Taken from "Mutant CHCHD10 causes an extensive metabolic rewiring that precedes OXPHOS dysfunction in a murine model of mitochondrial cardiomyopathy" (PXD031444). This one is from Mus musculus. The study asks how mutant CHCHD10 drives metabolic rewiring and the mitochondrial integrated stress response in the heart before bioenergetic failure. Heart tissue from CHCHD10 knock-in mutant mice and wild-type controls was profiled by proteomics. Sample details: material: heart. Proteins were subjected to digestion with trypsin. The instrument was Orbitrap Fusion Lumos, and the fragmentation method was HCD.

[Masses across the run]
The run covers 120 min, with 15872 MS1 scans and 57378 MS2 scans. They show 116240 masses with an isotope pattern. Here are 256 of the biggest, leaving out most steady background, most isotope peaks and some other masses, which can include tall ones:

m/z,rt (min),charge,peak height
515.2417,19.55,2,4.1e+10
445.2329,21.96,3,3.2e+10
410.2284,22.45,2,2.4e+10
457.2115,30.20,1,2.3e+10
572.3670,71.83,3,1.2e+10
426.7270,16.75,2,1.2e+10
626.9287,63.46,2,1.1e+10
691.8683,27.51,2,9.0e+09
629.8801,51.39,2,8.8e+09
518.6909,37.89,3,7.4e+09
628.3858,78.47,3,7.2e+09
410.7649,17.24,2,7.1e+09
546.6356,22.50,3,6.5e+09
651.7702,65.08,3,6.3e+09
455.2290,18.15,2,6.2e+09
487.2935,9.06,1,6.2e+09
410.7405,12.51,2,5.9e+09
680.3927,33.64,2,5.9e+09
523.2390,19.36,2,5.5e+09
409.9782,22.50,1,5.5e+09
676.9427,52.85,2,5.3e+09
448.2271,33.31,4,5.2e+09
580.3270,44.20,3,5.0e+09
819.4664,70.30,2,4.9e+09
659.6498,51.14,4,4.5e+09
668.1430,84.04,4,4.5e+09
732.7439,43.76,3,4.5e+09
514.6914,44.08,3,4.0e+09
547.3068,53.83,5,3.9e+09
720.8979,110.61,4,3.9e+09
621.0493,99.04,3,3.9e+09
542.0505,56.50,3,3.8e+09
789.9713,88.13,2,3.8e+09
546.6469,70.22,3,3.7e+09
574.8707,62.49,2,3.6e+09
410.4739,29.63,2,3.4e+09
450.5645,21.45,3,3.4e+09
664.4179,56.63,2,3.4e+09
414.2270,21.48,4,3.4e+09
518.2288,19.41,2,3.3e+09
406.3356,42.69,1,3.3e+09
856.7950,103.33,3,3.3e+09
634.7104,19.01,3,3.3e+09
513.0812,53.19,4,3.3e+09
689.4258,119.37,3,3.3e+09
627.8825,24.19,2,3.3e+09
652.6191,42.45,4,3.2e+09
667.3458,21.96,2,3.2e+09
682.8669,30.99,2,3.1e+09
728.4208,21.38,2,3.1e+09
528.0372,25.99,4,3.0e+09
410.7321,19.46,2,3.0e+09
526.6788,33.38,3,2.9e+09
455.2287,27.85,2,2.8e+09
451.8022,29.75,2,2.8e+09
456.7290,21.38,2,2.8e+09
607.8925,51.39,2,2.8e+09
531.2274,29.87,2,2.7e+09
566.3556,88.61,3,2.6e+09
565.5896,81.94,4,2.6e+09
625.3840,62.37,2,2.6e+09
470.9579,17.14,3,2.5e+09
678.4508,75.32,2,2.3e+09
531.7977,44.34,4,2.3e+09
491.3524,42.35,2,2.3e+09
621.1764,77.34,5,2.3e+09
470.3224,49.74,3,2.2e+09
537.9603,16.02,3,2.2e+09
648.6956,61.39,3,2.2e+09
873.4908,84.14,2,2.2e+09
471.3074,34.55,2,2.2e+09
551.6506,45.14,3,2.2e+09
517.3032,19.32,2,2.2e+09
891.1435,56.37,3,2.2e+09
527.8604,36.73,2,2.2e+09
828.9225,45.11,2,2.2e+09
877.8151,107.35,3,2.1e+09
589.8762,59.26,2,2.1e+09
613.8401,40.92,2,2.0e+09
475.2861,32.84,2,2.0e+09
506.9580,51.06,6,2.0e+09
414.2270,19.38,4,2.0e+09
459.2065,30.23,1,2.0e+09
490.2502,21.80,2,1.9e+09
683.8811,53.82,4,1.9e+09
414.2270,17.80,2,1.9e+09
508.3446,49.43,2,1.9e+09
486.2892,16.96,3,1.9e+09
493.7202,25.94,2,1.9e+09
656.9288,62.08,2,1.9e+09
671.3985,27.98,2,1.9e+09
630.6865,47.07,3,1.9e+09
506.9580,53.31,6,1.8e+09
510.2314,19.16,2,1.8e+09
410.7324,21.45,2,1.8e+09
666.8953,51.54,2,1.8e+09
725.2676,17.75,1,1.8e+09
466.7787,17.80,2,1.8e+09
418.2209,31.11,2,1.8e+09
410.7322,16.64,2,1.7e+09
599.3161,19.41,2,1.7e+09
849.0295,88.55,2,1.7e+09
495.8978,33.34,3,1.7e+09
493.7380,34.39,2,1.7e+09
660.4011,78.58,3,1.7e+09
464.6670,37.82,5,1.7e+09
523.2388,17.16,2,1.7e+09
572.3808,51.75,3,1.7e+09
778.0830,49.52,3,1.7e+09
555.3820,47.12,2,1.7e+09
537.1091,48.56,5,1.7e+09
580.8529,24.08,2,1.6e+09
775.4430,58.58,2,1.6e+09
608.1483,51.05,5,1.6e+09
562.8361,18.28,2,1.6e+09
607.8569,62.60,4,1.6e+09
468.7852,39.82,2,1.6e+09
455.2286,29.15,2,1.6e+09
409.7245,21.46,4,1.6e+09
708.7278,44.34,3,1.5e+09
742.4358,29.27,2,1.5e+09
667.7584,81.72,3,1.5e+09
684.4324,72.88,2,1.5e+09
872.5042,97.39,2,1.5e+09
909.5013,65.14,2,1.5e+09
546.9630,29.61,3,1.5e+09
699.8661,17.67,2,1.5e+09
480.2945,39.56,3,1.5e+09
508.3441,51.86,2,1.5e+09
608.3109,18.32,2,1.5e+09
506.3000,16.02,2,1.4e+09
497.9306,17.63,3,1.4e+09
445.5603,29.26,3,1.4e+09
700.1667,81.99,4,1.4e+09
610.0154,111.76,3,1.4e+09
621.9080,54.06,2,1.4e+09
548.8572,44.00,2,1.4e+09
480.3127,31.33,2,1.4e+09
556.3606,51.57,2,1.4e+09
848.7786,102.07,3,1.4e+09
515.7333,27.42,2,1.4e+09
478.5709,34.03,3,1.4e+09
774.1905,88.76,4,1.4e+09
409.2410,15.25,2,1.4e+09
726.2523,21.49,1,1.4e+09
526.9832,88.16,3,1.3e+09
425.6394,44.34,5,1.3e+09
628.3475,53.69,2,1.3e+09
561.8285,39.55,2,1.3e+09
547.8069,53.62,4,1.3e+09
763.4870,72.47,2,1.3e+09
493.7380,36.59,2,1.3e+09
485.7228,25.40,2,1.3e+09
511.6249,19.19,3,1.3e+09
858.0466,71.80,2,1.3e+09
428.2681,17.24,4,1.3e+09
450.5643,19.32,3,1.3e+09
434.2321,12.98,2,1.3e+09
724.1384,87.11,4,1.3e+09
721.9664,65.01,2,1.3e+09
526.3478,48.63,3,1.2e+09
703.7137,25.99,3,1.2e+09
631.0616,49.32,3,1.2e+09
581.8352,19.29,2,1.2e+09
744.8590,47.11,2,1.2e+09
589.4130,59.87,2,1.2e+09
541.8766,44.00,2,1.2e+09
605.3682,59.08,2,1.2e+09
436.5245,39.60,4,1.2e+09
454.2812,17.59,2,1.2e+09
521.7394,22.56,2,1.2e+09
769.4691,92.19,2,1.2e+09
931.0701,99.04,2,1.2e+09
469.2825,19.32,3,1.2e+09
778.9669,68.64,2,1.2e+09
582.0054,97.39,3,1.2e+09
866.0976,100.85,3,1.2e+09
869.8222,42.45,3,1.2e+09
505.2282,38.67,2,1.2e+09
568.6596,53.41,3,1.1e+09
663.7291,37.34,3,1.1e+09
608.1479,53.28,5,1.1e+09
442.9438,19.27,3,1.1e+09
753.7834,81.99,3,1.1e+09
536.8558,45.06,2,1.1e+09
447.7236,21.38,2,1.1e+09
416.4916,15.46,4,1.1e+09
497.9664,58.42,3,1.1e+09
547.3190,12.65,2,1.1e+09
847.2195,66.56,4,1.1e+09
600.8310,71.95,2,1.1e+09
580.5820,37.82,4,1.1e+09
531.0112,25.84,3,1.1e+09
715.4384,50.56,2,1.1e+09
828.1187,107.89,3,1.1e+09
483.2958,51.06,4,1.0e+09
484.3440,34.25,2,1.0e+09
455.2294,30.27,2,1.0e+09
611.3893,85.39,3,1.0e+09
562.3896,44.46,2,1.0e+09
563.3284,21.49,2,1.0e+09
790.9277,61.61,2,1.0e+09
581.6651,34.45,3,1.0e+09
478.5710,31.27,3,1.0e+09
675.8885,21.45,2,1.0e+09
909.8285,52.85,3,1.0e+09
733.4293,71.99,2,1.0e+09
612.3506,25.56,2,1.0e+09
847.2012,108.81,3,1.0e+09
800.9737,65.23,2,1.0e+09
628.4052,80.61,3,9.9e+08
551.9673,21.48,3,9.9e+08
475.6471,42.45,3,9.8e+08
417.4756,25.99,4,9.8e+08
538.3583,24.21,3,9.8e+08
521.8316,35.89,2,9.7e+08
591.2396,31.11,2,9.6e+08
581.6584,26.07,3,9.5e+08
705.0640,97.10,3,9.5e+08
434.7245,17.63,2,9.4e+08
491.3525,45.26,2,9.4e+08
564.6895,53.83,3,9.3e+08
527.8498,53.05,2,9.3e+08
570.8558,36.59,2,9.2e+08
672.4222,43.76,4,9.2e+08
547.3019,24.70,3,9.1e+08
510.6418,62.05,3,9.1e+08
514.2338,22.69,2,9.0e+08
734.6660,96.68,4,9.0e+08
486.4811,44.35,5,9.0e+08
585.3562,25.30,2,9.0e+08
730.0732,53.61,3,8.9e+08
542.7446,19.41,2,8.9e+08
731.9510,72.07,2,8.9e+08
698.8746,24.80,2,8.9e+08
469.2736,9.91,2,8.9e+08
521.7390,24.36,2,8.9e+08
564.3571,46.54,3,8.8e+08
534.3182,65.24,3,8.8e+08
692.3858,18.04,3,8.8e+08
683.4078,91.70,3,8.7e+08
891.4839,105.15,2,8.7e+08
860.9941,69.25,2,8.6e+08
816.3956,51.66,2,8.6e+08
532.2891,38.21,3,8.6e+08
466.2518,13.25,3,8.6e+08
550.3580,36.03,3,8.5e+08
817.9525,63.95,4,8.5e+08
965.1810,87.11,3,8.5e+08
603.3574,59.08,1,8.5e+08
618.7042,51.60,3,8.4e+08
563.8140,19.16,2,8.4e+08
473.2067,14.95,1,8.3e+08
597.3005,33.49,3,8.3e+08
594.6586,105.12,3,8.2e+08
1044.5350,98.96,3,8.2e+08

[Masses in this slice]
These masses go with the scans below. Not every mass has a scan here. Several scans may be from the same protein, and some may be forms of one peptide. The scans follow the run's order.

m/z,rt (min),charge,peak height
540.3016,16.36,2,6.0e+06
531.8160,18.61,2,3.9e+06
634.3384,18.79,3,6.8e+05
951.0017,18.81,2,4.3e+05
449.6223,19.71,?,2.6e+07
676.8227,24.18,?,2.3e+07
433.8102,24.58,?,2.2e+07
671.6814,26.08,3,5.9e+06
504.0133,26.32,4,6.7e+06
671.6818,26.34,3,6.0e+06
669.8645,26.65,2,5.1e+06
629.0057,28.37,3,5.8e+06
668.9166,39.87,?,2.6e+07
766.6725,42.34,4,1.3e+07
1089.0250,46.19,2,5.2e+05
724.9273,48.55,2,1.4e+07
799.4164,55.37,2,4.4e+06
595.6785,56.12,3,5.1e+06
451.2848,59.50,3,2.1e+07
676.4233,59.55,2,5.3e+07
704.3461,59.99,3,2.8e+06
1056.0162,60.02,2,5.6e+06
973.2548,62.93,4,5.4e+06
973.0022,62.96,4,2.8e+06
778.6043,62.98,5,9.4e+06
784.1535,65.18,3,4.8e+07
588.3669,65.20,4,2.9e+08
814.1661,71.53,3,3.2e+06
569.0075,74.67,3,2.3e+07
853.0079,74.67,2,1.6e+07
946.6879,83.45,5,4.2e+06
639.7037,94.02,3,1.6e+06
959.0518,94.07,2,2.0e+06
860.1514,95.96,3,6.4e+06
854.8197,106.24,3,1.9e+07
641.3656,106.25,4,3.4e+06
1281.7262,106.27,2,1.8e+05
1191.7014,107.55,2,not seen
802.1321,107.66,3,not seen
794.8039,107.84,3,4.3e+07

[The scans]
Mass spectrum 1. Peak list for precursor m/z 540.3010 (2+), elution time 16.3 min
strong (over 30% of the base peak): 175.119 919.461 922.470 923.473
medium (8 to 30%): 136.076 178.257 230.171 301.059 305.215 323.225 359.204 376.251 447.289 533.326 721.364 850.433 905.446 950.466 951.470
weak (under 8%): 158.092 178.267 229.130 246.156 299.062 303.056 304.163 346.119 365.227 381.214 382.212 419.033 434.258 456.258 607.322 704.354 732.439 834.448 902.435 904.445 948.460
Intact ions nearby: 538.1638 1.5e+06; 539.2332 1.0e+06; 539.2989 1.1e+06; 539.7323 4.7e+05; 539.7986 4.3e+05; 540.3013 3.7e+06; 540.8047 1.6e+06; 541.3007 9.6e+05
Fragment matches: y1-NH3 at 158.092, y1 at 175.119, y2-NH3 at 229.130, y2 at 246.156, whole tag at 305.215, internal-AC(cam)N at 346.119, b1 at 376.251, b2 at 447.289, y4-NH3 at 456.258, b3 at 607.322, y6 at 704.354, b4 at 721.364, b5 at 834.448
Peptide: (tmtpro)-AAC(cam)NLAR
Match confidence: near certain

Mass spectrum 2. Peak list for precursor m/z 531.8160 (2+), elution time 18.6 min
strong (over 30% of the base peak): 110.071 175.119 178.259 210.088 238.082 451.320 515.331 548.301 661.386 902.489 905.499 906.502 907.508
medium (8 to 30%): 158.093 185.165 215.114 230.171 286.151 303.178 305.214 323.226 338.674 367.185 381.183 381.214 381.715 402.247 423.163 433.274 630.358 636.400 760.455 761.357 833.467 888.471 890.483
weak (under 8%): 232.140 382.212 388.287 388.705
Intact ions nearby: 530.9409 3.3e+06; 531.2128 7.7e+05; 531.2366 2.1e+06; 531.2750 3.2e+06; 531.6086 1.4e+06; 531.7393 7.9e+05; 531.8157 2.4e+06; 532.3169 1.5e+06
Fragment matches: y1-NH3 at 158.093, y1 at 175.119, y2-NH3 at 215.114, y2 at 232.140, y3-NH3 at 286.151, y3 at 303.178, whole tag at 305.214, y4 at 402.247, b1 at 433.274, y5 at 515.331, b2 at 548.301, y6 at 630.358, b3 at 661.386, b4 at 760.455
Peptide: (tmtpro)-QDIVAGR
Match confidence: near certain

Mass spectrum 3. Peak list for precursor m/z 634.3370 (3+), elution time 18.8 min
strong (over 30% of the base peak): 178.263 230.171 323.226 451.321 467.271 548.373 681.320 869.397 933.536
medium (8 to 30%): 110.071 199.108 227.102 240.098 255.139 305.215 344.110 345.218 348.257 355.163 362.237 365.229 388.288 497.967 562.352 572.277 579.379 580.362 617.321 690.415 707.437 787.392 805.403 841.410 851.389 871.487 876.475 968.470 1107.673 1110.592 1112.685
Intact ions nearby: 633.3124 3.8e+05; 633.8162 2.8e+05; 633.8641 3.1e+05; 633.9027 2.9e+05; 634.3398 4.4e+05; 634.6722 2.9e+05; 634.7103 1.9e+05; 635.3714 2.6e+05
Fragment matches: whole tag at 305.215, internal-PEQ at 355.163, b1 at 362.237, y1 at 451.321, y5^2 at 467.271, y2-NH3 at 562.352, y2 at 579.379, b4-CH4SO at 617.321, b4 at 681.320, y3-NH3 at 690.415, y3 at 707.437, b6-CH4SO at 805.403, a6 at 841.410, b6-H2O at 851.389, b6 at 869.397, y5 at 933.536, b7 at 968.470
Peptide: (tmtpro)-GM(ox)GDSTVPEQQK(tmtpro)
Match confidence: near certain

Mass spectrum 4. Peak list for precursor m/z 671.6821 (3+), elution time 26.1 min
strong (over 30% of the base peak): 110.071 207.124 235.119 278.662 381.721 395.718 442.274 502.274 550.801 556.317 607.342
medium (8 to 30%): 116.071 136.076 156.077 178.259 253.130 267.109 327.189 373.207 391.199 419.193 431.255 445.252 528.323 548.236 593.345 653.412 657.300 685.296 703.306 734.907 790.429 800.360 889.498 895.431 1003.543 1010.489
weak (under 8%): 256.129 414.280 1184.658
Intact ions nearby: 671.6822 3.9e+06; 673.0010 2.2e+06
Fragment matches: H immonium at 110.071, y1 at 116.071, Y immonium at 136.076, y2-H2O at 235.119, y2 at 253.130, internal-PTG at 256.129, internal-EH at 267.109, b2^2 at 278.662, b3^2 at 327.189, b4^2 at 395.718, a1 at 414.280, internal-PTGY at 419.193, b1 at 442.274, b5^2 at 445.252, b6^2 at 502.274, a2 at 528.323, internal-PTGYE at 548.236, b7^2 at 550.801, b2 at 556.317, b8^2 at 607.342, y6-H2O at 685.296, y6 at 703.306, b11^2 at 734.907, b4 at 790.429, y7 at 800.360, b5 at 889.498, y8-H2O at 895.431, b6 at 1003.543, y9 at 1010.489
Peptide: (tmtpro)-HNPHVNPLPTGYEHP
Match confidence: near certain

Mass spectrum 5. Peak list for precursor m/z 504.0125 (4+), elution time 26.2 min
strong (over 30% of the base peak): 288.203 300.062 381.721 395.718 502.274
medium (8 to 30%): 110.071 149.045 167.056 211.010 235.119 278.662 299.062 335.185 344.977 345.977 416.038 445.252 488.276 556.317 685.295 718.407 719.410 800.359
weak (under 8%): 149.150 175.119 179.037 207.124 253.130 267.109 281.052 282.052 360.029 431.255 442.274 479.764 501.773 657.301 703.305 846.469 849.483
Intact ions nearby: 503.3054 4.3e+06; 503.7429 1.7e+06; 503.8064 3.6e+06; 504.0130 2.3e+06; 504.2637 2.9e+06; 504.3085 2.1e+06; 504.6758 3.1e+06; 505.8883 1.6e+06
The same neutral mass as scan 4, in a different charge state and at about the same time. Recurring here: that scan's b2, b2^2, b4^2, b5^2, b6^2, y2, y6 and y7.
Fragment matches: H immonium at 110.071, y2-H2O at 235.119, y2 at 253.130, internal-EH at 267.109, b2^2 at 278.662, b6^3 at 335.185, b4^2 at 395.718, b1 at 442.274, b5^2 at 445.252, b6^2 at 502.274, b2 at 556.317, y6-H2O at 685.295, y6 at 703.305, y7 at 800.359
Peptide: (tmtpro)-HNPHVNPLPTGYEHP
Match confidence: near certain

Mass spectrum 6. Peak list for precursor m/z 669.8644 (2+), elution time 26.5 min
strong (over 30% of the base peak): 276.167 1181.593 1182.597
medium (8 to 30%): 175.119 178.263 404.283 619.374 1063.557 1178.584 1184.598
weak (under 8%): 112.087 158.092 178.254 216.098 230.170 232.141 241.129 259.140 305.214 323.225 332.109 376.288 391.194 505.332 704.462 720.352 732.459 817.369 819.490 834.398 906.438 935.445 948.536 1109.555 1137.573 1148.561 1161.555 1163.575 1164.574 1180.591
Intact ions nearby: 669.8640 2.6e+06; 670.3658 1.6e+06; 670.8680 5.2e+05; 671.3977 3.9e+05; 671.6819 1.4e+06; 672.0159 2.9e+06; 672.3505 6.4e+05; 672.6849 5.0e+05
Fragment matches: R-NH3 immonium at 112.087, y1-NH3 at 158.092, y1 at 175.119, internal-TN at 216.098, y2-NH3 at 259.140, y2 at 276.167, whole tag at 305.214, internal-SED at 332.109, a1 at 376.288, y3 at 391.194, b1 at 404.283, b2 at 505.332, b3 at 619.374, a4 at 704.462, y6 at 720.352, b4 at 732.459, y7-NH3 at 817.369, b5 at 819.490, y7 at 834.398, y8 at 935.445, b6 at 948.536, b7 at 1063.557
Peptide: (tmtpro)-VTNLSEDTR
Match confidence: near certain

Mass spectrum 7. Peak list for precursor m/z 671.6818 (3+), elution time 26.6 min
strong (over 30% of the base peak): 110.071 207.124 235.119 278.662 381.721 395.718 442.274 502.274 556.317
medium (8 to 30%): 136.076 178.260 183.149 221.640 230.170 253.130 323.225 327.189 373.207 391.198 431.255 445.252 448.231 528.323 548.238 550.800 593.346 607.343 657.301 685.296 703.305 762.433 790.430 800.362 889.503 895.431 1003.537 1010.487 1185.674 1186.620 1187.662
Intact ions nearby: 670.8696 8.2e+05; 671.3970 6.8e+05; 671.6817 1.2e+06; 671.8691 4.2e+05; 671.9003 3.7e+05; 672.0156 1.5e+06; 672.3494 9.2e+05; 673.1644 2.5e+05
Same precursor as scan 4. Shared peaks include scan 4's b6, b6^2, b7^2, b8^2, y2, y6, y7 and y9.
Fragment matches: H immonium at 110.071, Y immonium at 136.076, b1^2 at 221.640, y2-H2O at 235.119, y2 at 253.130, b2^2 at 278.662, b3^2 at 327.189, b4^2 at 395.718, b1 at 442.274, b5^2 at 445.252, internal-NPHV at 448.231, b6^2 at 502.274, a2 at 528.323, internal-PTGYE at 548.238, b7^2 at 550.800, b2 at 556.317, b8^2 at 607.343, y6-H2O at 685.296, y6 at 703.305, a4 at 762.433, b4 at 790.430, y7 at 800.362, b5 at 889.503, y8-H2O at 895.431, b6 at 1003.537, y9 at 1010.487
Peptide: (tmtpro)-HNPHVNPLPTGYEHP
Match confidence: near certain

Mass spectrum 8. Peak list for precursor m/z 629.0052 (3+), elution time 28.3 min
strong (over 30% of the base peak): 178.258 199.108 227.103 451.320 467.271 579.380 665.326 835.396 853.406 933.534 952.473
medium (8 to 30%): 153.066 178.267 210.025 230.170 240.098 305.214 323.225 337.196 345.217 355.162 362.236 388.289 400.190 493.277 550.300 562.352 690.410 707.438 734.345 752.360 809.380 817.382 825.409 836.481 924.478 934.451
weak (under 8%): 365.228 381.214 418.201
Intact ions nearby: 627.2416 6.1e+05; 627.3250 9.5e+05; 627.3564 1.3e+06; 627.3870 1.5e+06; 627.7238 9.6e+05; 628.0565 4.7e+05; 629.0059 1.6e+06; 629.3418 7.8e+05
Compared with scan 3, the neutral mass is about 16.00 Da lighter. Recurring here: that scan's b1, y1, y2, y3, y5 and y5^2. Moved by the same mass: that scan's b4 to 665.326, b6 to 853.406, b7 to 952.473.
Fragment matches: internal-PE-CO at 199.108, internal-PE at 227.103, whole tag at 305.214, internal-PEQ at 355.162, b1 at 362.236, y1 at 451.320, y5^2 at 467.271, b2 at 493.277, b3 at 550.300, y2-NH3 at 562.352, y2 at 579.380, b4 at 665.326, y3-NH3 at 690.410, y3 at 707.438, b5-H2O at 734.345, b5 at 752.360, a6 at 825.409, b6-H2O at 835.396, y4 at 836.481, b6 at 853.406, a7 at 924.478, y5 at 933.534, b7 at 952.473
Peptide: (tmtpro)-GMGDSTVPEQQK(tmtpro)
Match confidence: near certain

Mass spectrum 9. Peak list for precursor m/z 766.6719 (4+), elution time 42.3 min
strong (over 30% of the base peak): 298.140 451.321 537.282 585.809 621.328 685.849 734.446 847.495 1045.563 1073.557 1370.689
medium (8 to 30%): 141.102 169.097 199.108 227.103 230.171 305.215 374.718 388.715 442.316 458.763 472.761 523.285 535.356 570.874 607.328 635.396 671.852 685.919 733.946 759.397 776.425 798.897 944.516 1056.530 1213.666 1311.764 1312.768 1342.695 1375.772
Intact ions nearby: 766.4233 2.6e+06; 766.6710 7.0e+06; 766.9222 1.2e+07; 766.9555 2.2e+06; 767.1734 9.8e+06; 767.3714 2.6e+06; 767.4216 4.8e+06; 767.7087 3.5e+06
Fragment matches: internal-PA-CO at 141.102, internal-PA at 169.097, internal-PT at 199.108, internal-EP at 227.103, internal-EPA at 298.140, whole tag at 305.215, b4^2 at 388.715, y2^2 at 442.316, y1 at 451.321, b6^2 at 472.761, y3^2 at 535.356, b7^2 at 537.282, y4^2 at 570.874, b8^2 at 585.809, b9^2 at 621.328, y5^2 at 635.396, b10^2 at 685.849, y6^2 at 685.919, y7^2 at 734.446, b4-NH3 at 759.397, b4 at 776.425, b12^2 at 798.897, y9^2 at 847.495, b6 at 944.516, a7 at 1045.563, b7-NH3 at 1056.530, b7 at 1073.557, a10 at 1342.695, b10 at 1370.689
Peptide: (tmtpro)-RGEEPAEPAEPEPTEAWK(tmtpro)K(tmtpro)
Match confidence: near certain

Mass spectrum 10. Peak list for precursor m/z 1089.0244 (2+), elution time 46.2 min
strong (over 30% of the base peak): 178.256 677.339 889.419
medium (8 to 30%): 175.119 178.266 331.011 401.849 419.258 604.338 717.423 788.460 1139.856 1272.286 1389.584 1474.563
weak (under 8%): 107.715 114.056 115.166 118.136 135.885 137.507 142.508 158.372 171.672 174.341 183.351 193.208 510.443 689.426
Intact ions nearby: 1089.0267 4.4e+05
Fragment matches: y1 at 175.119, b1 at 419.258, b3 at 604.338, y6 at 677.339, a4 at 689.426, b4 at 717.423, b5 at 788.460, y8 at 889.419, y13 at 1389.584
Peptide: (tmtpro)-NANLAPC(cam)GADPDASWGTR
Match confidence: very likely

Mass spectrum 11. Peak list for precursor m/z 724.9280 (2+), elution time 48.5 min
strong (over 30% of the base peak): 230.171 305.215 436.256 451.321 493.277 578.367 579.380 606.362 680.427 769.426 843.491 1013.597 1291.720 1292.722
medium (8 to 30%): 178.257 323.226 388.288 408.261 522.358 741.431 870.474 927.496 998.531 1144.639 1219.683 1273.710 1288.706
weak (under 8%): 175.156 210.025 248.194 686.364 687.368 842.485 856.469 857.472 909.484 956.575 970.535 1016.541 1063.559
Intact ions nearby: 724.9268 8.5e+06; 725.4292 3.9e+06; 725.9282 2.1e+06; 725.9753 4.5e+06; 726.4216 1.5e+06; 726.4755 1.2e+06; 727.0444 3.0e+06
Fragment matches: whole tag at 305.215, a1 at 408.261, b1 at 436.256, y1 at 451.321, b2 at 493.277, y2 at 522.358, a3 at 578.367, y3 at 579.380, b3 at 606.362, y4 at 680.427, a4 at 741.431, b4 at 769.426, y5 at 843.491, b5 at 870.474, b6-H2O at 909.484, b6 at 927.496, y6 at 956.575, a7 at 970.535, b7 at 998.531, y7 at 1013.597
Peptide: (tmtpro)-MGIYTGAK(tmtpro)
Match confidence: near certain

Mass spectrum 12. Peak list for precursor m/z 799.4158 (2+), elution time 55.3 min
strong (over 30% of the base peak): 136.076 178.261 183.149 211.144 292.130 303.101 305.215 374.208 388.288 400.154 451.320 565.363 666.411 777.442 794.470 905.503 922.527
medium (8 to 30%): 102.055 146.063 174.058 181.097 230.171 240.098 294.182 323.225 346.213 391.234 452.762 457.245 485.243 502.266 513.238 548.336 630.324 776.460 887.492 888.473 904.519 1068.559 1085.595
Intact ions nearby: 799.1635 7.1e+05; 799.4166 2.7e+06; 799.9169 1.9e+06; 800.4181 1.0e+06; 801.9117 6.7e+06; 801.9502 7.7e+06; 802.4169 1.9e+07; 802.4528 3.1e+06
Fragment matches: E immonium at 102.055, Y immonium at 136.076, a1 at 146.063, b1 at 174.058, internal-PL-CO at 183.149, internal-PL at 211.144, internal-YQ at 292.130, b2 at 303.101, whole tag at 305.215, internal-PLY at 374.208, b3 at 400.154, y1 at 451.320, y5-H2O^2 at 452.762, a4 at 485.243, internal-PLYQ at 502.266, b4 at 513.238, y2-NH3 at 548.336, y2 at 565.363, internal-PLYQQ at 630.324, y3 at 666.411, y4-H2O at 776.460, y4-NH3 at 777.442, y4 at 794.470, y5-H2O at 904.519, y5-NH3 at 905.503, y5 at 922.527, y6-NH3 at 1068.559, y6 at 1085.595
Peptide: (ac)-MEPLYQQTNK(tmtpro)
Match confidence: near certain

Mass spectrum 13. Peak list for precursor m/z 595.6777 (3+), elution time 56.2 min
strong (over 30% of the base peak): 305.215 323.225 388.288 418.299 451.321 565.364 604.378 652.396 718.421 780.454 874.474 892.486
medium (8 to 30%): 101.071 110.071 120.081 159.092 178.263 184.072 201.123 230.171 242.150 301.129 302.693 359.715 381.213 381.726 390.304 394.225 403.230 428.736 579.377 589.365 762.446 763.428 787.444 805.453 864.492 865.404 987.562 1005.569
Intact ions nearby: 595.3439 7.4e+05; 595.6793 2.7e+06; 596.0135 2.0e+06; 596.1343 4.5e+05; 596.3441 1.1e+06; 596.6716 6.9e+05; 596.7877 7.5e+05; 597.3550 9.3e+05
Fragment matches: Q immonium at 101.071, W immonium at 159.092, internal-SL at 201.123, internal-LQ at 242.150, internal-WN at 301.129, whole tag at 305.215, y4-H2O^2 at 381.726, a1 at 390.304, b1 at 418.299, y1 at 451.321, y2 at 565.364, b2 at 604.378, y3 at 652.396, b3 at 718.421, y4-H2O at 762.446, y4-NH3 at 763.428, y4 at 780.454, b4-H2O at 787.444, b4 at 805.453, a5 at 864.492, b5-H2O at 874.474, b5 at 892.486, b6-H2O at 987.562, b6 at 1005.569
Peptide: (tmtpro)-IWNSSLQSNK(tmtpro)
Match confidence: near certain

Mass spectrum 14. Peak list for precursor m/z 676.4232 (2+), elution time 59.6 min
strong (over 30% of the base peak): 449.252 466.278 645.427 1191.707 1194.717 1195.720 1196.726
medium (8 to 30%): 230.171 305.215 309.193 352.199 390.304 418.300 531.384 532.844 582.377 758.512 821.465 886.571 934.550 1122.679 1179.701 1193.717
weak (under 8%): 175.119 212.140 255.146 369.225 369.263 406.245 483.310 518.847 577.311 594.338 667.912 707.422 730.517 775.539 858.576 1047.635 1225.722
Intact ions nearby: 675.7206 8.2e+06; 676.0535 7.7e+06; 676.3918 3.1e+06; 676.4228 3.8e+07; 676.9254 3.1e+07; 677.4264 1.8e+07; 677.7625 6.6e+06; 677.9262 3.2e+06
Fragment matches: y1 at 175.119, y2-NH3 at 255.146, whole tag at 305.215, y3-NH3 at 352.199, y3 at 369.225, a1 at 390.304, b1 at 418.300, y4-NH3 at 449.252, y4 at 466.278, b2 at 531.384, y5-NH3 at 577.311, y5 at 594.338, b3 at 645.427, precursor-NH3^2 at 667.912, y6 at 707.422, a4 at 730.517, b4 at 758.512, y7 at 821.465, a5 at 858.576, b5 at 886.571, y8 at 934.550
Peptide: (tmtpro)-LLNIQPPPR
Match confidence: near certain

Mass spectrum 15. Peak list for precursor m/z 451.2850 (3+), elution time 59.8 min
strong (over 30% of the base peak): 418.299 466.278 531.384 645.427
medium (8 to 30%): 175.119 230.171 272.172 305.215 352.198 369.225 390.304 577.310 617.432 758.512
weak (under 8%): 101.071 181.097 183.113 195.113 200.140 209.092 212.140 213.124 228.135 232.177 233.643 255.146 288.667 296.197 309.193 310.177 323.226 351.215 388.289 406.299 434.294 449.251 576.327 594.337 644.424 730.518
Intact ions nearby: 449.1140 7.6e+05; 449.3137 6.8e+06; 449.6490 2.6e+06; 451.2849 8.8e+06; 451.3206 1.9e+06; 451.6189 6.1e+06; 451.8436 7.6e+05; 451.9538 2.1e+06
The same neutral mass as scan 14, in a different charge state and at about the same time. Shared peaks include that scan's b1, b2, b3, b4, y1, y3, y4 and y5.
Fragment matches: Q immonium at 101.071, y1 at 175.119, internal-PP at 195.113, internal-LN-CO at 200.140, internal-LN at 228.135, y4^2 at 233.643, y2-NH3 at 255.146, y2 at 272.172, whole tag at 305.215, y3-H2O at 351.215, y3-NH3 at 352.198, y3 at 369.225, a1 at 390.304, b1 at 418.299, y4-NH3 at 449.251, y4 at 466.278, b2 at 531.384, y5-NH3 at 577.310, y5 at 594.337, a3 at 617.432, b3 at 645.427, a4 at 730.518, b4 at 758.512
Peptide: (tmtpro)-LLNIQPPPR
Match confidence: near certain

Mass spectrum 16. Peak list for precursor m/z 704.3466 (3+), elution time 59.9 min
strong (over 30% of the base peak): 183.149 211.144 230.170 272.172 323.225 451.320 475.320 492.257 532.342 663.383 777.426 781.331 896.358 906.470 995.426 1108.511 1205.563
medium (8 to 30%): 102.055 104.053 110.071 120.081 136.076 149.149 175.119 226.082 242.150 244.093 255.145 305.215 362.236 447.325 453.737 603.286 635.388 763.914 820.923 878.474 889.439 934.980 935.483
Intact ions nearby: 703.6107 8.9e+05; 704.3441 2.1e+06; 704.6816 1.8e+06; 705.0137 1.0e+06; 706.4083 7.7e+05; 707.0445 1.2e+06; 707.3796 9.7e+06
Fragment matches: E immonium at 102.055, M immonium at 104.053, Y immonium at 136.076, y1 at 175.119, internal-PL-CO at 183.149, internal-PL at 211.144, internal-NE-H2O at 226.082, internal-NE at 244.093, y2-NH3 at 255.145, y2 at 272.172, whole tag at 305.215, b1 at 362.236, a2 at 447.325, b2 at 475.320, y4 at 492.257, b3 at 532.342, y10^2 at 603.286, a4 at 635.388, b4 at 663.383, b5 at 777.426, y6 at 781.331, a6 at 878.474, b6-NH3 at 889.439, y7 at 896.358, b6 at 906.470, y8 at 995.426, y9 at 1108.511, y10 at 1205.563
Peptide: (tmtpro)-GIGMNEPLVDC(cam)EGYPR
Match confidence: near certain

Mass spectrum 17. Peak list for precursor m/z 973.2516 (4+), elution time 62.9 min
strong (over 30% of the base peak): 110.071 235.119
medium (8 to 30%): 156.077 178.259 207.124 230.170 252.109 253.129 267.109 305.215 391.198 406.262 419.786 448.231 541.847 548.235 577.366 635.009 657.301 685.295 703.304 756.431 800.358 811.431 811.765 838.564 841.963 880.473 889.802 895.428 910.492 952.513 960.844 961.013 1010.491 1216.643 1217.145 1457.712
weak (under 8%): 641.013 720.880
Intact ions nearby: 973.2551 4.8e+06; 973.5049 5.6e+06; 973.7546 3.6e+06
Fragment matches: H immonium at 110.071, y2-H2O at 235.119, internal-NH at 252.109, y2 at 253.129, internal-EH at 267.109, whole tag at 305.215, b1 at 406.262, b2^2 at 419.786, internal-NPHV at 448.231, b4^2 at 541.847, internal-PTGYE at 548.235, b5^2 at 577.366, b12^3 at 641.013, y6-H2O at 685.295, y6 at 703.304, b8^2 at 756.431, y7 at 800.358, b16^3 at 811.431, b16^3 isotope at 811.765, b2 at 838.564, b10^2 at 841.963, y8-H2O at 895.428, b11^2 at 910.492, b12^2 at 961.013, y9 at 1010.491, b16^2 at 1216.643, b16^2 isotope at 1217.145, y13 at 1457.712
Peptide: (tmtpro)-TK(tmtpro)PFAWGDGNHTLFHNPHVNPLPTGYEHP selected as M+1
Match confidence: toss-up
Could also be: (tmtpro)-TK(tmtpro)PFAWGDGNHTLFHN(deam)PHVNPLPTGYEHP, long shot; (tmtpro)-TK(tmtpro)PFAWGDGNHTLFHNPHVN(deam)PLPTGYEHP, long shot

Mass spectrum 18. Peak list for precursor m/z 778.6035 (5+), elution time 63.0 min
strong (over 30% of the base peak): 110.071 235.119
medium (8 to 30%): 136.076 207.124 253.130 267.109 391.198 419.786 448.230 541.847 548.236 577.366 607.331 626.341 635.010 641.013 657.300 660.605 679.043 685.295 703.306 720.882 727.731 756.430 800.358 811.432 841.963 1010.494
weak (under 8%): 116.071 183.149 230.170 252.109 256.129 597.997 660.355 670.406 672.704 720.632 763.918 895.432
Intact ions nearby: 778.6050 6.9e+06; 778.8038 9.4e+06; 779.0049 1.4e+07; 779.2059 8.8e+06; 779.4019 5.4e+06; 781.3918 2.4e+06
Compared with scan 4, this peptide measures about 1875.96 Da heavier. The peaks in common include that scan's y1, y2, y6, y7 and y9.
Fragment matches: H immonium at 110.071, y1 at 116.071, Y immonium at 136.076, y2-H2O at 235.119, internal-NH at 252.109, y2 at 253.130, internal-PTG at 256.129, internal-EH at 267.109, b2^2 at 419.786, internal-NPHV at 448.230, b4^2 at 541.847, internal-PTGYE at 548.236, b5^2 at 577.366, b11^3 at 607.331, b12^3 at 641.013, b6^2 at 670.406, y6-H2O at 685.295, y6 at 703.306, b14^3 at 727.731, b8^2 at 756.430, y7 at 800.358, b16^3 at 811.432, b10^2 at 841.963, y8-H2O at 895.432, y9 at 1010.494
Peptide: (tmtpro)-TK(tmtpro)PFAWGDGNHTLFHNPHVNPLPTGYEHP
Match confidence: near certain

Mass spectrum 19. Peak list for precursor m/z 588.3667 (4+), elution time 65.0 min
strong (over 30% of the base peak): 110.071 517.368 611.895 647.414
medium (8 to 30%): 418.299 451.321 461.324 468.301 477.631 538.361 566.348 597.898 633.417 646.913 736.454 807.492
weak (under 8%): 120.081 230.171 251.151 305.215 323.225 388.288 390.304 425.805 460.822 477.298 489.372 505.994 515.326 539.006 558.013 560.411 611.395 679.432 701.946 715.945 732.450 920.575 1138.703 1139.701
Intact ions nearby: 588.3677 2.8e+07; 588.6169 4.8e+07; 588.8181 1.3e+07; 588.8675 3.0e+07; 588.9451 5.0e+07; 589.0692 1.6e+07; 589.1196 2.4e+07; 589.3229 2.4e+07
Fragment matches: H immonium at 110.071, F immonium at 120.081, internal-HL at 251.151, whole tag at 305.215, a1 at 390.304, b1 at 418.299, b2^2 at 425.805, y1 at 451.321, b3^2 at 461.324, b8^3 at 477.631, b9^3 at 515.326, b5^2 at 538.361, b10^3 at 539.006, b11^3 at 558.013, y2 at 566.348, b6^2 at 611.895, b7^2 at 647.414, y3 at 679.432, b8^2 at 715.945, y4 at 736.454, y5 at 807.492, y6 at 920.575
Peptide: (tmtpro)-IK(tmtpro)APGFAHLAGLDK(tmtpro)
Match confidence: near certain

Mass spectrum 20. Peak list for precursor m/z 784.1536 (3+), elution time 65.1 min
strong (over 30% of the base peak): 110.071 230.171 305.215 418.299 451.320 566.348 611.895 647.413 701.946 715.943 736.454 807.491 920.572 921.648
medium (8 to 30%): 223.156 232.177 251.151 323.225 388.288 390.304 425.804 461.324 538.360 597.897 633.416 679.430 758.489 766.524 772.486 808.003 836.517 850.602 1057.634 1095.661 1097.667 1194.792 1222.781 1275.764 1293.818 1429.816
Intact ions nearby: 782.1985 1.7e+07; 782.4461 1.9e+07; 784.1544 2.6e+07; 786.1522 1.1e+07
Same neutral mass as scan 19, in a different charge state and at about the same time. Shared peaks include scan 19's b7^2, b8^2, y1, y2, y3, y4, y5 and y6.
Fragment matches: H immonium at 110.071, internal-HL-CO at 223.156, internal-HL at 251.151, whole tag at 305.215, a1 at 390.304, b1 at 418.299, b2^2 at 425.804, y1 at 451.320, b3^2 at 461.324, b5^2 at 538.360, y2 at 566.348, b6^2 at 611.895, b7^2 at 647.413, y3 at 679.430, b8^2 at 715.943, y4 at 736.454, b9^2 at 772.486, y5 at 807.491, b10^2 at 808.003, b11^2 at 836.517, b2 at 850.602, y6 at 920.572, b3 at 921.648, y7 at 1057.634, a6 at 1194.792, b6 at 1222.781, b7 at 1293.818, y11 at 1429.816
Peptide: (tmtpro)-IK(tmtpro)APGFAHLAGLDK(tmtpro)
Match confidence: near certain

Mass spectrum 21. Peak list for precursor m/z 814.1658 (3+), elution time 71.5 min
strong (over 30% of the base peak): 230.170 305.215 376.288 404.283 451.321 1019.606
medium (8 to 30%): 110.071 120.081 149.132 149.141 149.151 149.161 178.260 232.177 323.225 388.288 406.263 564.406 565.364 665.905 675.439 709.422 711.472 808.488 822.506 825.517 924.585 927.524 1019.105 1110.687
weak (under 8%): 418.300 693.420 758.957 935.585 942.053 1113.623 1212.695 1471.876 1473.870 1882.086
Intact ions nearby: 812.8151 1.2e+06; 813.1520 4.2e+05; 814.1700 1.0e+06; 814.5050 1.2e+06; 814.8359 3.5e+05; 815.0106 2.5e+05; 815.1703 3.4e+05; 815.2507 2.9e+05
Fragment matches: F immonium at 120.081, whole tag at 305.215, a1 at 376.288, b1 at 404.283, y1 at 451.321, y2 at 564.406, b7^2 at 665.905, b8^2 at 709.422, y3 at 711.472, b9^2 at 758.957, b10^2 at 808.488, y4 at 825.517, y5 at 924.585, internal-PGPK(tmtpro)QD at 927.524, y13^2 at 1019.105, y13^2 isotope at 1019.606, y7 at 1110.687
Peptide: (tmtpro)-VPGPK(tmtpro)QDSVVNFLK(tmtpro)
Match confidence: near certain
Probable co-eluting peptide: (tmtpro)-TVGLFLQGGK(tmtpro) (2+), giving y3 at 565.364, b4 at 675.439, y4 at 693.420, b5 at 822.506, b6 at 935.585

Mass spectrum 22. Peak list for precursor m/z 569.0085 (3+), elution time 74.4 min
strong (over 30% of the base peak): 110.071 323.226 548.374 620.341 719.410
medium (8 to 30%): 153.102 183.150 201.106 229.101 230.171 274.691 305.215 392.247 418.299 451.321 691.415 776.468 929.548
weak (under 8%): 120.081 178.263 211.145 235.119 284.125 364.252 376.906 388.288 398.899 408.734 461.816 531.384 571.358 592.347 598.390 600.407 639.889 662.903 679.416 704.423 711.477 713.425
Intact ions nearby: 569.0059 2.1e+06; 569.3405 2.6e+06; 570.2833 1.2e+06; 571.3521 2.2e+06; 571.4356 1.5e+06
Fragment matches: internal-PL-CO at 183.150, internal-PM-CO at 201.106, internal-PL at 211.145, internal-PM at 229.101, y2^2 at 274.691, whole tag at 305.215, a1 at 364.252, b1 at 392.247, y1 at 451.321, y2 at 548.374, a3 at 592.347, b3 at 620.341, y3 at 679.416, a4 at 691.415, b4 at 719.410, y4 at 776.468, b6 at 929.548
Peptide: (tmtpro)-SPMVPLPMPK(tmtpro)
Match confidence: near certain

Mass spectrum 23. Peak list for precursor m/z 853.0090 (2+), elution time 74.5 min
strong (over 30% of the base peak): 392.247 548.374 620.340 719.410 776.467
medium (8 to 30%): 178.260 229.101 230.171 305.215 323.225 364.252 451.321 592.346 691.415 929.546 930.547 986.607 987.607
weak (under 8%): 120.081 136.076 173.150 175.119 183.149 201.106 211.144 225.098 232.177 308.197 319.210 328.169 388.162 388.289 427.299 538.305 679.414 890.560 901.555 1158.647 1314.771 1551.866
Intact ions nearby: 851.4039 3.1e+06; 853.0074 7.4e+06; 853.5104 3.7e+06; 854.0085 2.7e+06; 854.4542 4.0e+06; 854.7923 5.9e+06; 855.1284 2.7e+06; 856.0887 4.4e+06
The same neutral mass as scan 22, in a different charge state and at about the same time. Shared peaks include scan 22's b1, b3, b4, b6, y1, y2, y3 and y4.
Fragment matches: internal-PL-CO at 183.149, internal-PM-CO at 201.106, internal-PL at 211.144, internal-PM at 229.101, whole tag at 305.215, internal-PLP at 308.197, internal-PMV at 328.169, a1 at 364.252, b1 at 392.247, y1 at 451.321, internal-PMVPL at 538.305, y2 at 548.374, a3 at 592.346, b3 at 620.340, y3 at 679.414, a4 at 691.415, b4 at 719.410, y4 at 776.467, a6 at 901.555, b6 at 929.546, y6 at 986.607, y6 isotope at 987.607
Peptide: (tmtpro)-SPMVPLPMPK(tmtpro)
Match confidence: near certain

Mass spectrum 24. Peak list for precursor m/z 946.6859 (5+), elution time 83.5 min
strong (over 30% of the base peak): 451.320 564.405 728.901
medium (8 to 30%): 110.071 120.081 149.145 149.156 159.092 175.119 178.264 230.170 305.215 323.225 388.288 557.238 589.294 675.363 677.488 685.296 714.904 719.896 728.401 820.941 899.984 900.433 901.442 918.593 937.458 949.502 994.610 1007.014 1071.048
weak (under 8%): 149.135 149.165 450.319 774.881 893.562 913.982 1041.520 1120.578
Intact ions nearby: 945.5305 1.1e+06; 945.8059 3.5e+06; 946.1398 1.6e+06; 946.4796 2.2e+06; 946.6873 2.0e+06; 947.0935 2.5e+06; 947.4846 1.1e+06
Fragment matches: F immonium at 120.081, W immonium at 159.092, whole tag at 305.215, y1 at 451.320, internal-PSWAD at 557.238, y2 at 564.405, b4 at 675.363, y3 at 677.488, internal-PSWADQ at 685.296, b8-H2O^2 at 719.896, b8^2 at 728.901, b10^2 at 820.941, y5 at 893.562, b11^2 at 913.982, b6 at 937.458, b12^2 at 949.502, y6 at 994.610, b13^2 at 1007.014, b14^2 at 1071.048, b15^2 at 1120.578
Peptide: (tmtpro)-PTGDFDSK(tmtpro)PSWADQVEEEGEDDK(tmtpro)C(cam)VTSELLK(tmtpro) selected as M+1
Match confidence: very likely

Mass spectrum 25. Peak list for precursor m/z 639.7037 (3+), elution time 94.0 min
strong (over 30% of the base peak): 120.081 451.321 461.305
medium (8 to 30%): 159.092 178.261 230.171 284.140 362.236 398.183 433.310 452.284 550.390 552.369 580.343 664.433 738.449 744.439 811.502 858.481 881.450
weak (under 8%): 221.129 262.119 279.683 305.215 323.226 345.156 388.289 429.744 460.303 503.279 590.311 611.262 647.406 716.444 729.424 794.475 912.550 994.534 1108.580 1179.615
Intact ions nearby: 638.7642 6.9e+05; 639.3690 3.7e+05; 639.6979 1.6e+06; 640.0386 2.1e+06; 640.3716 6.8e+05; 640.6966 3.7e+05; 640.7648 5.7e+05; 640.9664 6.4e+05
Fragment matches: F immonium at 120.081, W immonium at 159.092, internal-NF at 262.119, internal-PW at 284.140, whole tag at 305.215, b1 at 362.236, internal-PWN at 398.183, a2 at 433.310, y1 at 451.321, b2 at 461.305, y2 at 550.390, y3-NH3 at 647.406, y3 at 664.433, a4 at 716.444, b4 at 744.439, y4-NH3 at 794.475, y4 at 811.502, b5 at 858.481, y5 at 912.550
Peptide: (tmtpro)-GVPWNFTFNVK(tmtpro)
Match confidence: near certain

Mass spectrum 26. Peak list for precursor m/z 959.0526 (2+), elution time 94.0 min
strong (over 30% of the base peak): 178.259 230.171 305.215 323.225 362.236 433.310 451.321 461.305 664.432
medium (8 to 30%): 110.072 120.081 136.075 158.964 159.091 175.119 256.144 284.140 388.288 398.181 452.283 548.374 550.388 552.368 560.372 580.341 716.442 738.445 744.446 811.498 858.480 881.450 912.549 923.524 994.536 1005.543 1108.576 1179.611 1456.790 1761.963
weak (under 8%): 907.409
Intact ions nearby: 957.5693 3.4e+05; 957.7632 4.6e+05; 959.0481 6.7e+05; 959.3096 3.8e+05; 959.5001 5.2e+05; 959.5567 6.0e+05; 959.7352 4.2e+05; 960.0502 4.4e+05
The same neutral mass as scan 25, in a different charge state and at about the same time. Recurring here: that scan's b1, b2, b5, y1, y2, y3, y4 and y5.
Fragment matches: F immonium at 120.081, W immonium at 159.091, internal-PW-CO at 256.144, internal-PW at 284.140, whole tag at 305.215, b1 at 362.236, internal-PWN at 398.181, a2 at 433.310, y1 at 451.321, b2 at 461.305, y2 at 550.388, y3 at 664.432, y4 at 811.498, b5 at 858.480, y5 at 912.549, b6 at 1005.543, y9 at 1456.790
Peptide: (tmtpro)-GVPWNFTFNVK(tmtpro)
Match confidence: near certain

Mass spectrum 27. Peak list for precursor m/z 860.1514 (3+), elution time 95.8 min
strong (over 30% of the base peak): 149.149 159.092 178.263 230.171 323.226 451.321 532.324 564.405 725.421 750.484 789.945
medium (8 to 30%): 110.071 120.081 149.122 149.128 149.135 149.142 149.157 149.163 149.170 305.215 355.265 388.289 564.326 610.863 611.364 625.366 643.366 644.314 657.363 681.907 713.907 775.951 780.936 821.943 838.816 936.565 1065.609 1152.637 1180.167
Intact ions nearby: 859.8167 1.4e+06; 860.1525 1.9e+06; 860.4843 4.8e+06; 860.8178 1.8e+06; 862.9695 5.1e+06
Fragment matches: W immonium at 159.092, whole tag at 305.215, y1 at 451.321, b4^2 at 564.326, y2 at 564.405, b5^2 at 657.363, b6^2 at 713.907, y3 at 750.484, b8^2 at 821.943, precursor-CH4SO^3 at 838.816, y4 at 936.565, y5 at 1065.609, y6 at 1152.637
Peptide: (tmtpro)-K(tmtpro)M(ox)ENWLSEWWLK(tmtpro)
Match confidence: near certain

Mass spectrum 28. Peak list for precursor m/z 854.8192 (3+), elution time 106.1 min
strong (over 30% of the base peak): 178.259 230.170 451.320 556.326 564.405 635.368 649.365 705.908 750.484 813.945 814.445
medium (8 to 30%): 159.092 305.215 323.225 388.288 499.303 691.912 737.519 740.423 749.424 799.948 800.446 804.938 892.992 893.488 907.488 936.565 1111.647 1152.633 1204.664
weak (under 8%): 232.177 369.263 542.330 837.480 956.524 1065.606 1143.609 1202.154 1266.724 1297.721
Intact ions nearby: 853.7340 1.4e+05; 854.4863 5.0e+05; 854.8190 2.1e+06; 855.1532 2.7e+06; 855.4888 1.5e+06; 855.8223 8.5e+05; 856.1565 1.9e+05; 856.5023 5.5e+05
Relative to scan 27, the neutral mass is about 16.00 Da lighter. Recurring here: scan 27's y1, y2, y3, y4, y5 and y6. Moved by the same mass, divided by the ion's charge: scan 27's b4^2 to 556.326, b5^2 to 649.365, b6^2 to 705.908, b8^2 to 813.945.
Fragment matches: W immonium at 159.092, whole tag at 305.215, b1^2 at 369.263, y1 at 451.320, b3^2 at 499.303, b4^2 at 556.326, y2 at 564.405, b5^2 at 649.365, b6^2 at 705.908, b1 at 737.519, b7-H2O^2 at 740.423, b7^2 at 749.424, y3 at 750.484, b8-H2O^2 at 804.938, b8^2 at 813.945, b8^2 isotope at 814.445, y4 at 936.565, y5 at 1065.606, b4 at 1111.647, y6 at 1152.633, b5 at 1297.721
Peptide: (tmtpro)-K(tmtpro)MENWLSEWWLK(tmtpro)
Match confidence: near certain

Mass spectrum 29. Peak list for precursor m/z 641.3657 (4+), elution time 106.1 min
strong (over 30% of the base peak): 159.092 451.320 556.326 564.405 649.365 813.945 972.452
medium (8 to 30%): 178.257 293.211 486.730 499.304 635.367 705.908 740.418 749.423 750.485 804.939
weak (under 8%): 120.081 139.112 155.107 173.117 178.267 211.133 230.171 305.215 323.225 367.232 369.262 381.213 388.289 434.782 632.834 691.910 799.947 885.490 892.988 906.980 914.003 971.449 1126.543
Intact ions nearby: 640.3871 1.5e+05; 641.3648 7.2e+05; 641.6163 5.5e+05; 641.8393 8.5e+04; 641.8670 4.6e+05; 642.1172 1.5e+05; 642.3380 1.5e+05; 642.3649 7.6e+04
The same neutral mass as scan 28, at another charge and at about the same time. Shared peaks include scan 28's b4^2, b5^2, b6^2, b7^2, b8^2, y1, y2 and y3.
Fragment matches: W immonium at 159.092, whole tag at 305.215, y3-NH3^2 at 367.232, b1^2 at 369.262, b2^2 at 434.782, y1 at 451.320, b3^2 at 499.304, b4^2 at 556.326, y2 at 564.405, b5^2 at 649.365, b6^2 at 705.908, b7-H2O^2 at 740.418, b7^2 at 749.423, y3 at 750.485, b8-H2O^2 at 804.939, b8^2 at 813.945, b9^2 at 906.980
Peptide: (tmtpro)-K(tmtpro)MENWLSEWWLK(tmtpro)
Match confidence: near certain

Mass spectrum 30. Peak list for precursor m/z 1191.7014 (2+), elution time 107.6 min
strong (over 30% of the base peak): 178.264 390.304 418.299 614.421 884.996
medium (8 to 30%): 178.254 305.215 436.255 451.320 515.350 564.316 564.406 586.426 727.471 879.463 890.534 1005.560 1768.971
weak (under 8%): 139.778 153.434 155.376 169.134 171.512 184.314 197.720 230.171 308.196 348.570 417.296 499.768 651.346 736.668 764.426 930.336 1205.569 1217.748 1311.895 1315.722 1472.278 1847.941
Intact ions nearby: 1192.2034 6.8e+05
Fragment matches: whole tag at 305.215, internal-PPL at 308.196, a1 at 390.304, b1 at 418.299, internal-PPLQ at 436.255, y1 at 451.320, b2 at 515.350, internal-PPLQQ at 564.316, y2 at 564.406, a3 at 586.426, b3 at 614.421, internal-PPLQQS at 651.346, y3 at 727.471, y12^2 at 884.996, y4 at 890.534, y5 at 1005.560, y8-H2O at 1315.722, y12 at 1768.971
Peptide: (tmtpro)-LPVPPLQQSLDYYLK(tmtpro)
Match confidence: near certain

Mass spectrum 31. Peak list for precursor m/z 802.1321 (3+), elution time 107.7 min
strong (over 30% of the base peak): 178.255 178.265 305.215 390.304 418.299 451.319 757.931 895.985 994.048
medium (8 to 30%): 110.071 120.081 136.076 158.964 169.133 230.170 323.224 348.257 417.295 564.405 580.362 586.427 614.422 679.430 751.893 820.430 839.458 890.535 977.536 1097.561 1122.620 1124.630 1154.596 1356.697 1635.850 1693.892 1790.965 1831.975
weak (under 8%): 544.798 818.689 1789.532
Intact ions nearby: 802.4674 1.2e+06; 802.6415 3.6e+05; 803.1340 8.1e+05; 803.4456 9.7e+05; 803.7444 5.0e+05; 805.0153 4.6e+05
Fragment matches: Y immonium at 136.076, whole tag at 305.215, a1 at 390.304, b1 at 418.299, y1 at 451.319, y2 at 564.405, a3 at 586.427, b3 at 614.422, y4 at 890.535, y12^2 at 895.985, y14^2 at 994.048, y6-H2O at 1122.620, y12 at 1790.965
Peptide: (tmtpro)-LPVPPLQQSLDYYLK(tmtpro) and a sodium ion in place of a proton (+21.982 Da), position not fixed by the fragments
Match confidence: toss-up

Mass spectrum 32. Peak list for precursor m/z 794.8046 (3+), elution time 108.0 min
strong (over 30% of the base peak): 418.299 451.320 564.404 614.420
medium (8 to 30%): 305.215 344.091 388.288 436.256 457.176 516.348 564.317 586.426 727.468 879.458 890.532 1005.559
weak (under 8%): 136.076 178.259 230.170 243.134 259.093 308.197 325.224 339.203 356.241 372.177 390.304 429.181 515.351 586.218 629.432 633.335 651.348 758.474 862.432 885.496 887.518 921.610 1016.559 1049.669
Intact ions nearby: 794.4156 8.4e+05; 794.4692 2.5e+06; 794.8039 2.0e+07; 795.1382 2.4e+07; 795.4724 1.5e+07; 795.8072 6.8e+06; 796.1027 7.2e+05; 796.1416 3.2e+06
Same neutral mass as scan 30, at another charge and at about the same time. The peaks in common include scan 30's b1, b2, b3, y1, y2, y3, y4 and y5.
Fragment matches: Y immonium at 136.076, whole tag at 305.215, internal-PPL at 308.197, internal-PLQ at 339.203, a1 at 390.304, b1 at 418.299, internal-PPLQ at 436.256, y1 at 451.320, b2 at 515.351, internal-PPLQQ at 564.317, y2 at 564.404, a3 at 586.426, b3 at 614.420, internal-PPLQQS at 651.348, y3 at 727.468, y4 at 890.532, b6 at 921.610, y5 at 1005.559, b7 at 1049.669
Peptide: (tmtpro)-LPVPPLQQSLDYYLK(tmtpro)
Match confidence: near certain

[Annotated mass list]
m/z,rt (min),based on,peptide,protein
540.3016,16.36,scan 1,(tmtpro)-AAC(cam)NLAR,Pfkp
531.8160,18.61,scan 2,(tmtpro)-QDIVAGR,Epb41
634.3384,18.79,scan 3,(tmtpro)-GM(ox)GDSTVPEQQK(tmtpro),Crat
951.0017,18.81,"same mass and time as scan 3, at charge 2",(tmtpro)-GM(ox)GDSTVPEQQK(tmtpro),Crat
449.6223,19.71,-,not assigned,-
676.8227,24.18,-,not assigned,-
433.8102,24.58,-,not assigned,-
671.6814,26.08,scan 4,(tmtpro)-HNPHVNPLPTGYEHP,Cox6a2
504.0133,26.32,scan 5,(tmtpro)-HNPHVNPLPTGYEHP,Cox6a2
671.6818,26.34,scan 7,(tmtpro)-HNPHVNPLPTGYEHP,Cox6a2
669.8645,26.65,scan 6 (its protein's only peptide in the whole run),(tmtpro)-VTNLSEDTR,Eif3g (rests on one peptide)
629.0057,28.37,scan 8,(tmtpro)-GMGDSTVPEQQK(tmtpro),Crat
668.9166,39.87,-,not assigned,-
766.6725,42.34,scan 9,(tmtpro)-RGEEPAEPAEPEPTEAWK(tmtpro)K(tmtpro),a variant or close relative of Epb41
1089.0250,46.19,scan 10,(tmtpro)-NANLAPC(cam)GADPDASWGTR,Ablim2
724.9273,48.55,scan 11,(tmtpro)-MGIYTGAK(tmtpro),Pfkp
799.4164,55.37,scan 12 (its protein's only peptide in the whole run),(ac)-MEPLYQQTNK(tmtpro),Gosr2 (rests on one peptide)
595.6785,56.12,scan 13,(tmtpro)-IWNSSLQSNK(tmtpro),Crat
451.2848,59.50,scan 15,(tmtpro)-LLNIQPPPR,Ndufs2
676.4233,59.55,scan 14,(tmtpro)-LLNIQPPPR,Ndufs2
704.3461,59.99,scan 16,(tmtpro)-GIGMNEPLVDC(cam)EGYPR,Psmd9
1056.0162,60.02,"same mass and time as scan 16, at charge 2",(tmtpro)-GIGMNEPLVDC(cam)EGYPR,Psmd9
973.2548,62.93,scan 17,(tmtpro)-TK(tmtpro)PFAWGDGNHTLFHNPHVNPLPTGYEHP selected as M+1 (modification uncertain),Cox6a2
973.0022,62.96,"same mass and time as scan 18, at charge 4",(tmtpro)-TK(tmtpro)PFAWGDGNHTLFHNPHVNPLPTGYEHP,Cox6a2
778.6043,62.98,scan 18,(tmtpro)-TK(tmtpro)PFAWGDGNHTLFHNPHVNPLPTGYEHP,Cox6a2
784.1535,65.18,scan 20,(tmtpro)-IK(tmtpro)APGFAHLAGLDK(tmtpro),Ndufs2
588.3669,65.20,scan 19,(tmtpro)-IK(tmtpro)APGFAHLAGLDK(tmtpro),Ndufs2
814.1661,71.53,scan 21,(tmtpro)-VPGPK(tmtpro)QDSVVNFLK(tmtpro),Crat
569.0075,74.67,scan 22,(tmtpro)-SPMVPLPMPK(tmtpro),Crat
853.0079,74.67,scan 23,(tmtpro)-SPMVPLPMPK(tmtpro),Crat
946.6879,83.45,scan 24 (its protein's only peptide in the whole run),(tmtpro)-PTGDFDSK(tmtpro)PSWADQVEEEGEDDK(tmtpro)C(cam)VTSELLK(tmtpro) selected as M+1,Eif3g (rests on one peptide)
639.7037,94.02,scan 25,(tmtpro)-GVPWNFTFNVK(tmtpro),Epb41
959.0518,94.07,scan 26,(tmtpro)-GVPWNFTFNVK(tmtpro),Epb41
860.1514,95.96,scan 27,(tmtpro)-K(tmtpro)M(ox)ENWLSEWWLK(tmtpro),Crat
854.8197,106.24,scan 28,(tmtpro)-K(tmtpro)MENWLSEWWLK(tmtpro),Crat
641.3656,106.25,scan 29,(tmtpro)-K(tmtpro)MENWLSEWWLK(tmtpro),Crat
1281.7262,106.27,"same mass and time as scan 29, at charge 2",(tmtpro)-K(tmtpro)MENWLSEWWLK(tmtpro),Crat
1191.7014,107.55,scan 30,(tmtpro)-LPVPPLQQSLDYYLK(tmtpro),Crat
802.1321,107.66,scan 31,"(tmtpro)-LPVPPLQQSLDYYLK(tmtpro) and a sodium ion in place of a proton (+21.982 Da), position not fixed by the fragments (only a guess)","Crat, if the peptide is right"
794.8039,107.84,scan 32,(tmtpro)-LPVPPLQQSLDYYLK(tmtpro),Crat

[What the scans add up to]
- Scans 1 and 11: 2 peptides of ATP-dependent 6-phosphofructokinase, platelet type (Pfkp, Q9WUA3). These scans cover residues 48-55 and 109-115 of its 784 residues.
- Scans 2, 9, 25 and 26: 3 peptides of Protein 4.1 (Epb41, P48193) or of its close relatives.
- Scans 3, 8, 13, 21, 22, 23, 27, 28, 29, 30 and 32: 6 peptides of Carnitine O-acetyltransferase (Crat, P47934). These scans cover residues 38-52, 93-104, 182-195, 236-245, 370-379 and 481-492 of its 626 residues. Scan 31 may belong here too.
- Scans 4, 5, 7, 17 and 18: 2 peptides of Cytochrome c oxidase subunit 6A2, mitochondrial (Cox6a2, P43023). These scans cover residues 69-97 of its 97 residues.
- Scans 6 and 24: 2 peptides of Eukaryotic translation initiation factor 3 subunit G (Eif3g, Q9Z1D1). These scans cover residues 2-32 and 243-251 of its 320 residues.
- Scans 14, 15, 19 and 20: 2 peptides of NADH dehydrogenase [ubiquinone] iron-sulfur protein 2, mitochondrial (Ndufs2, Q91WD5). These scans cover residues 158-166 and 424-437 of its 463 residues.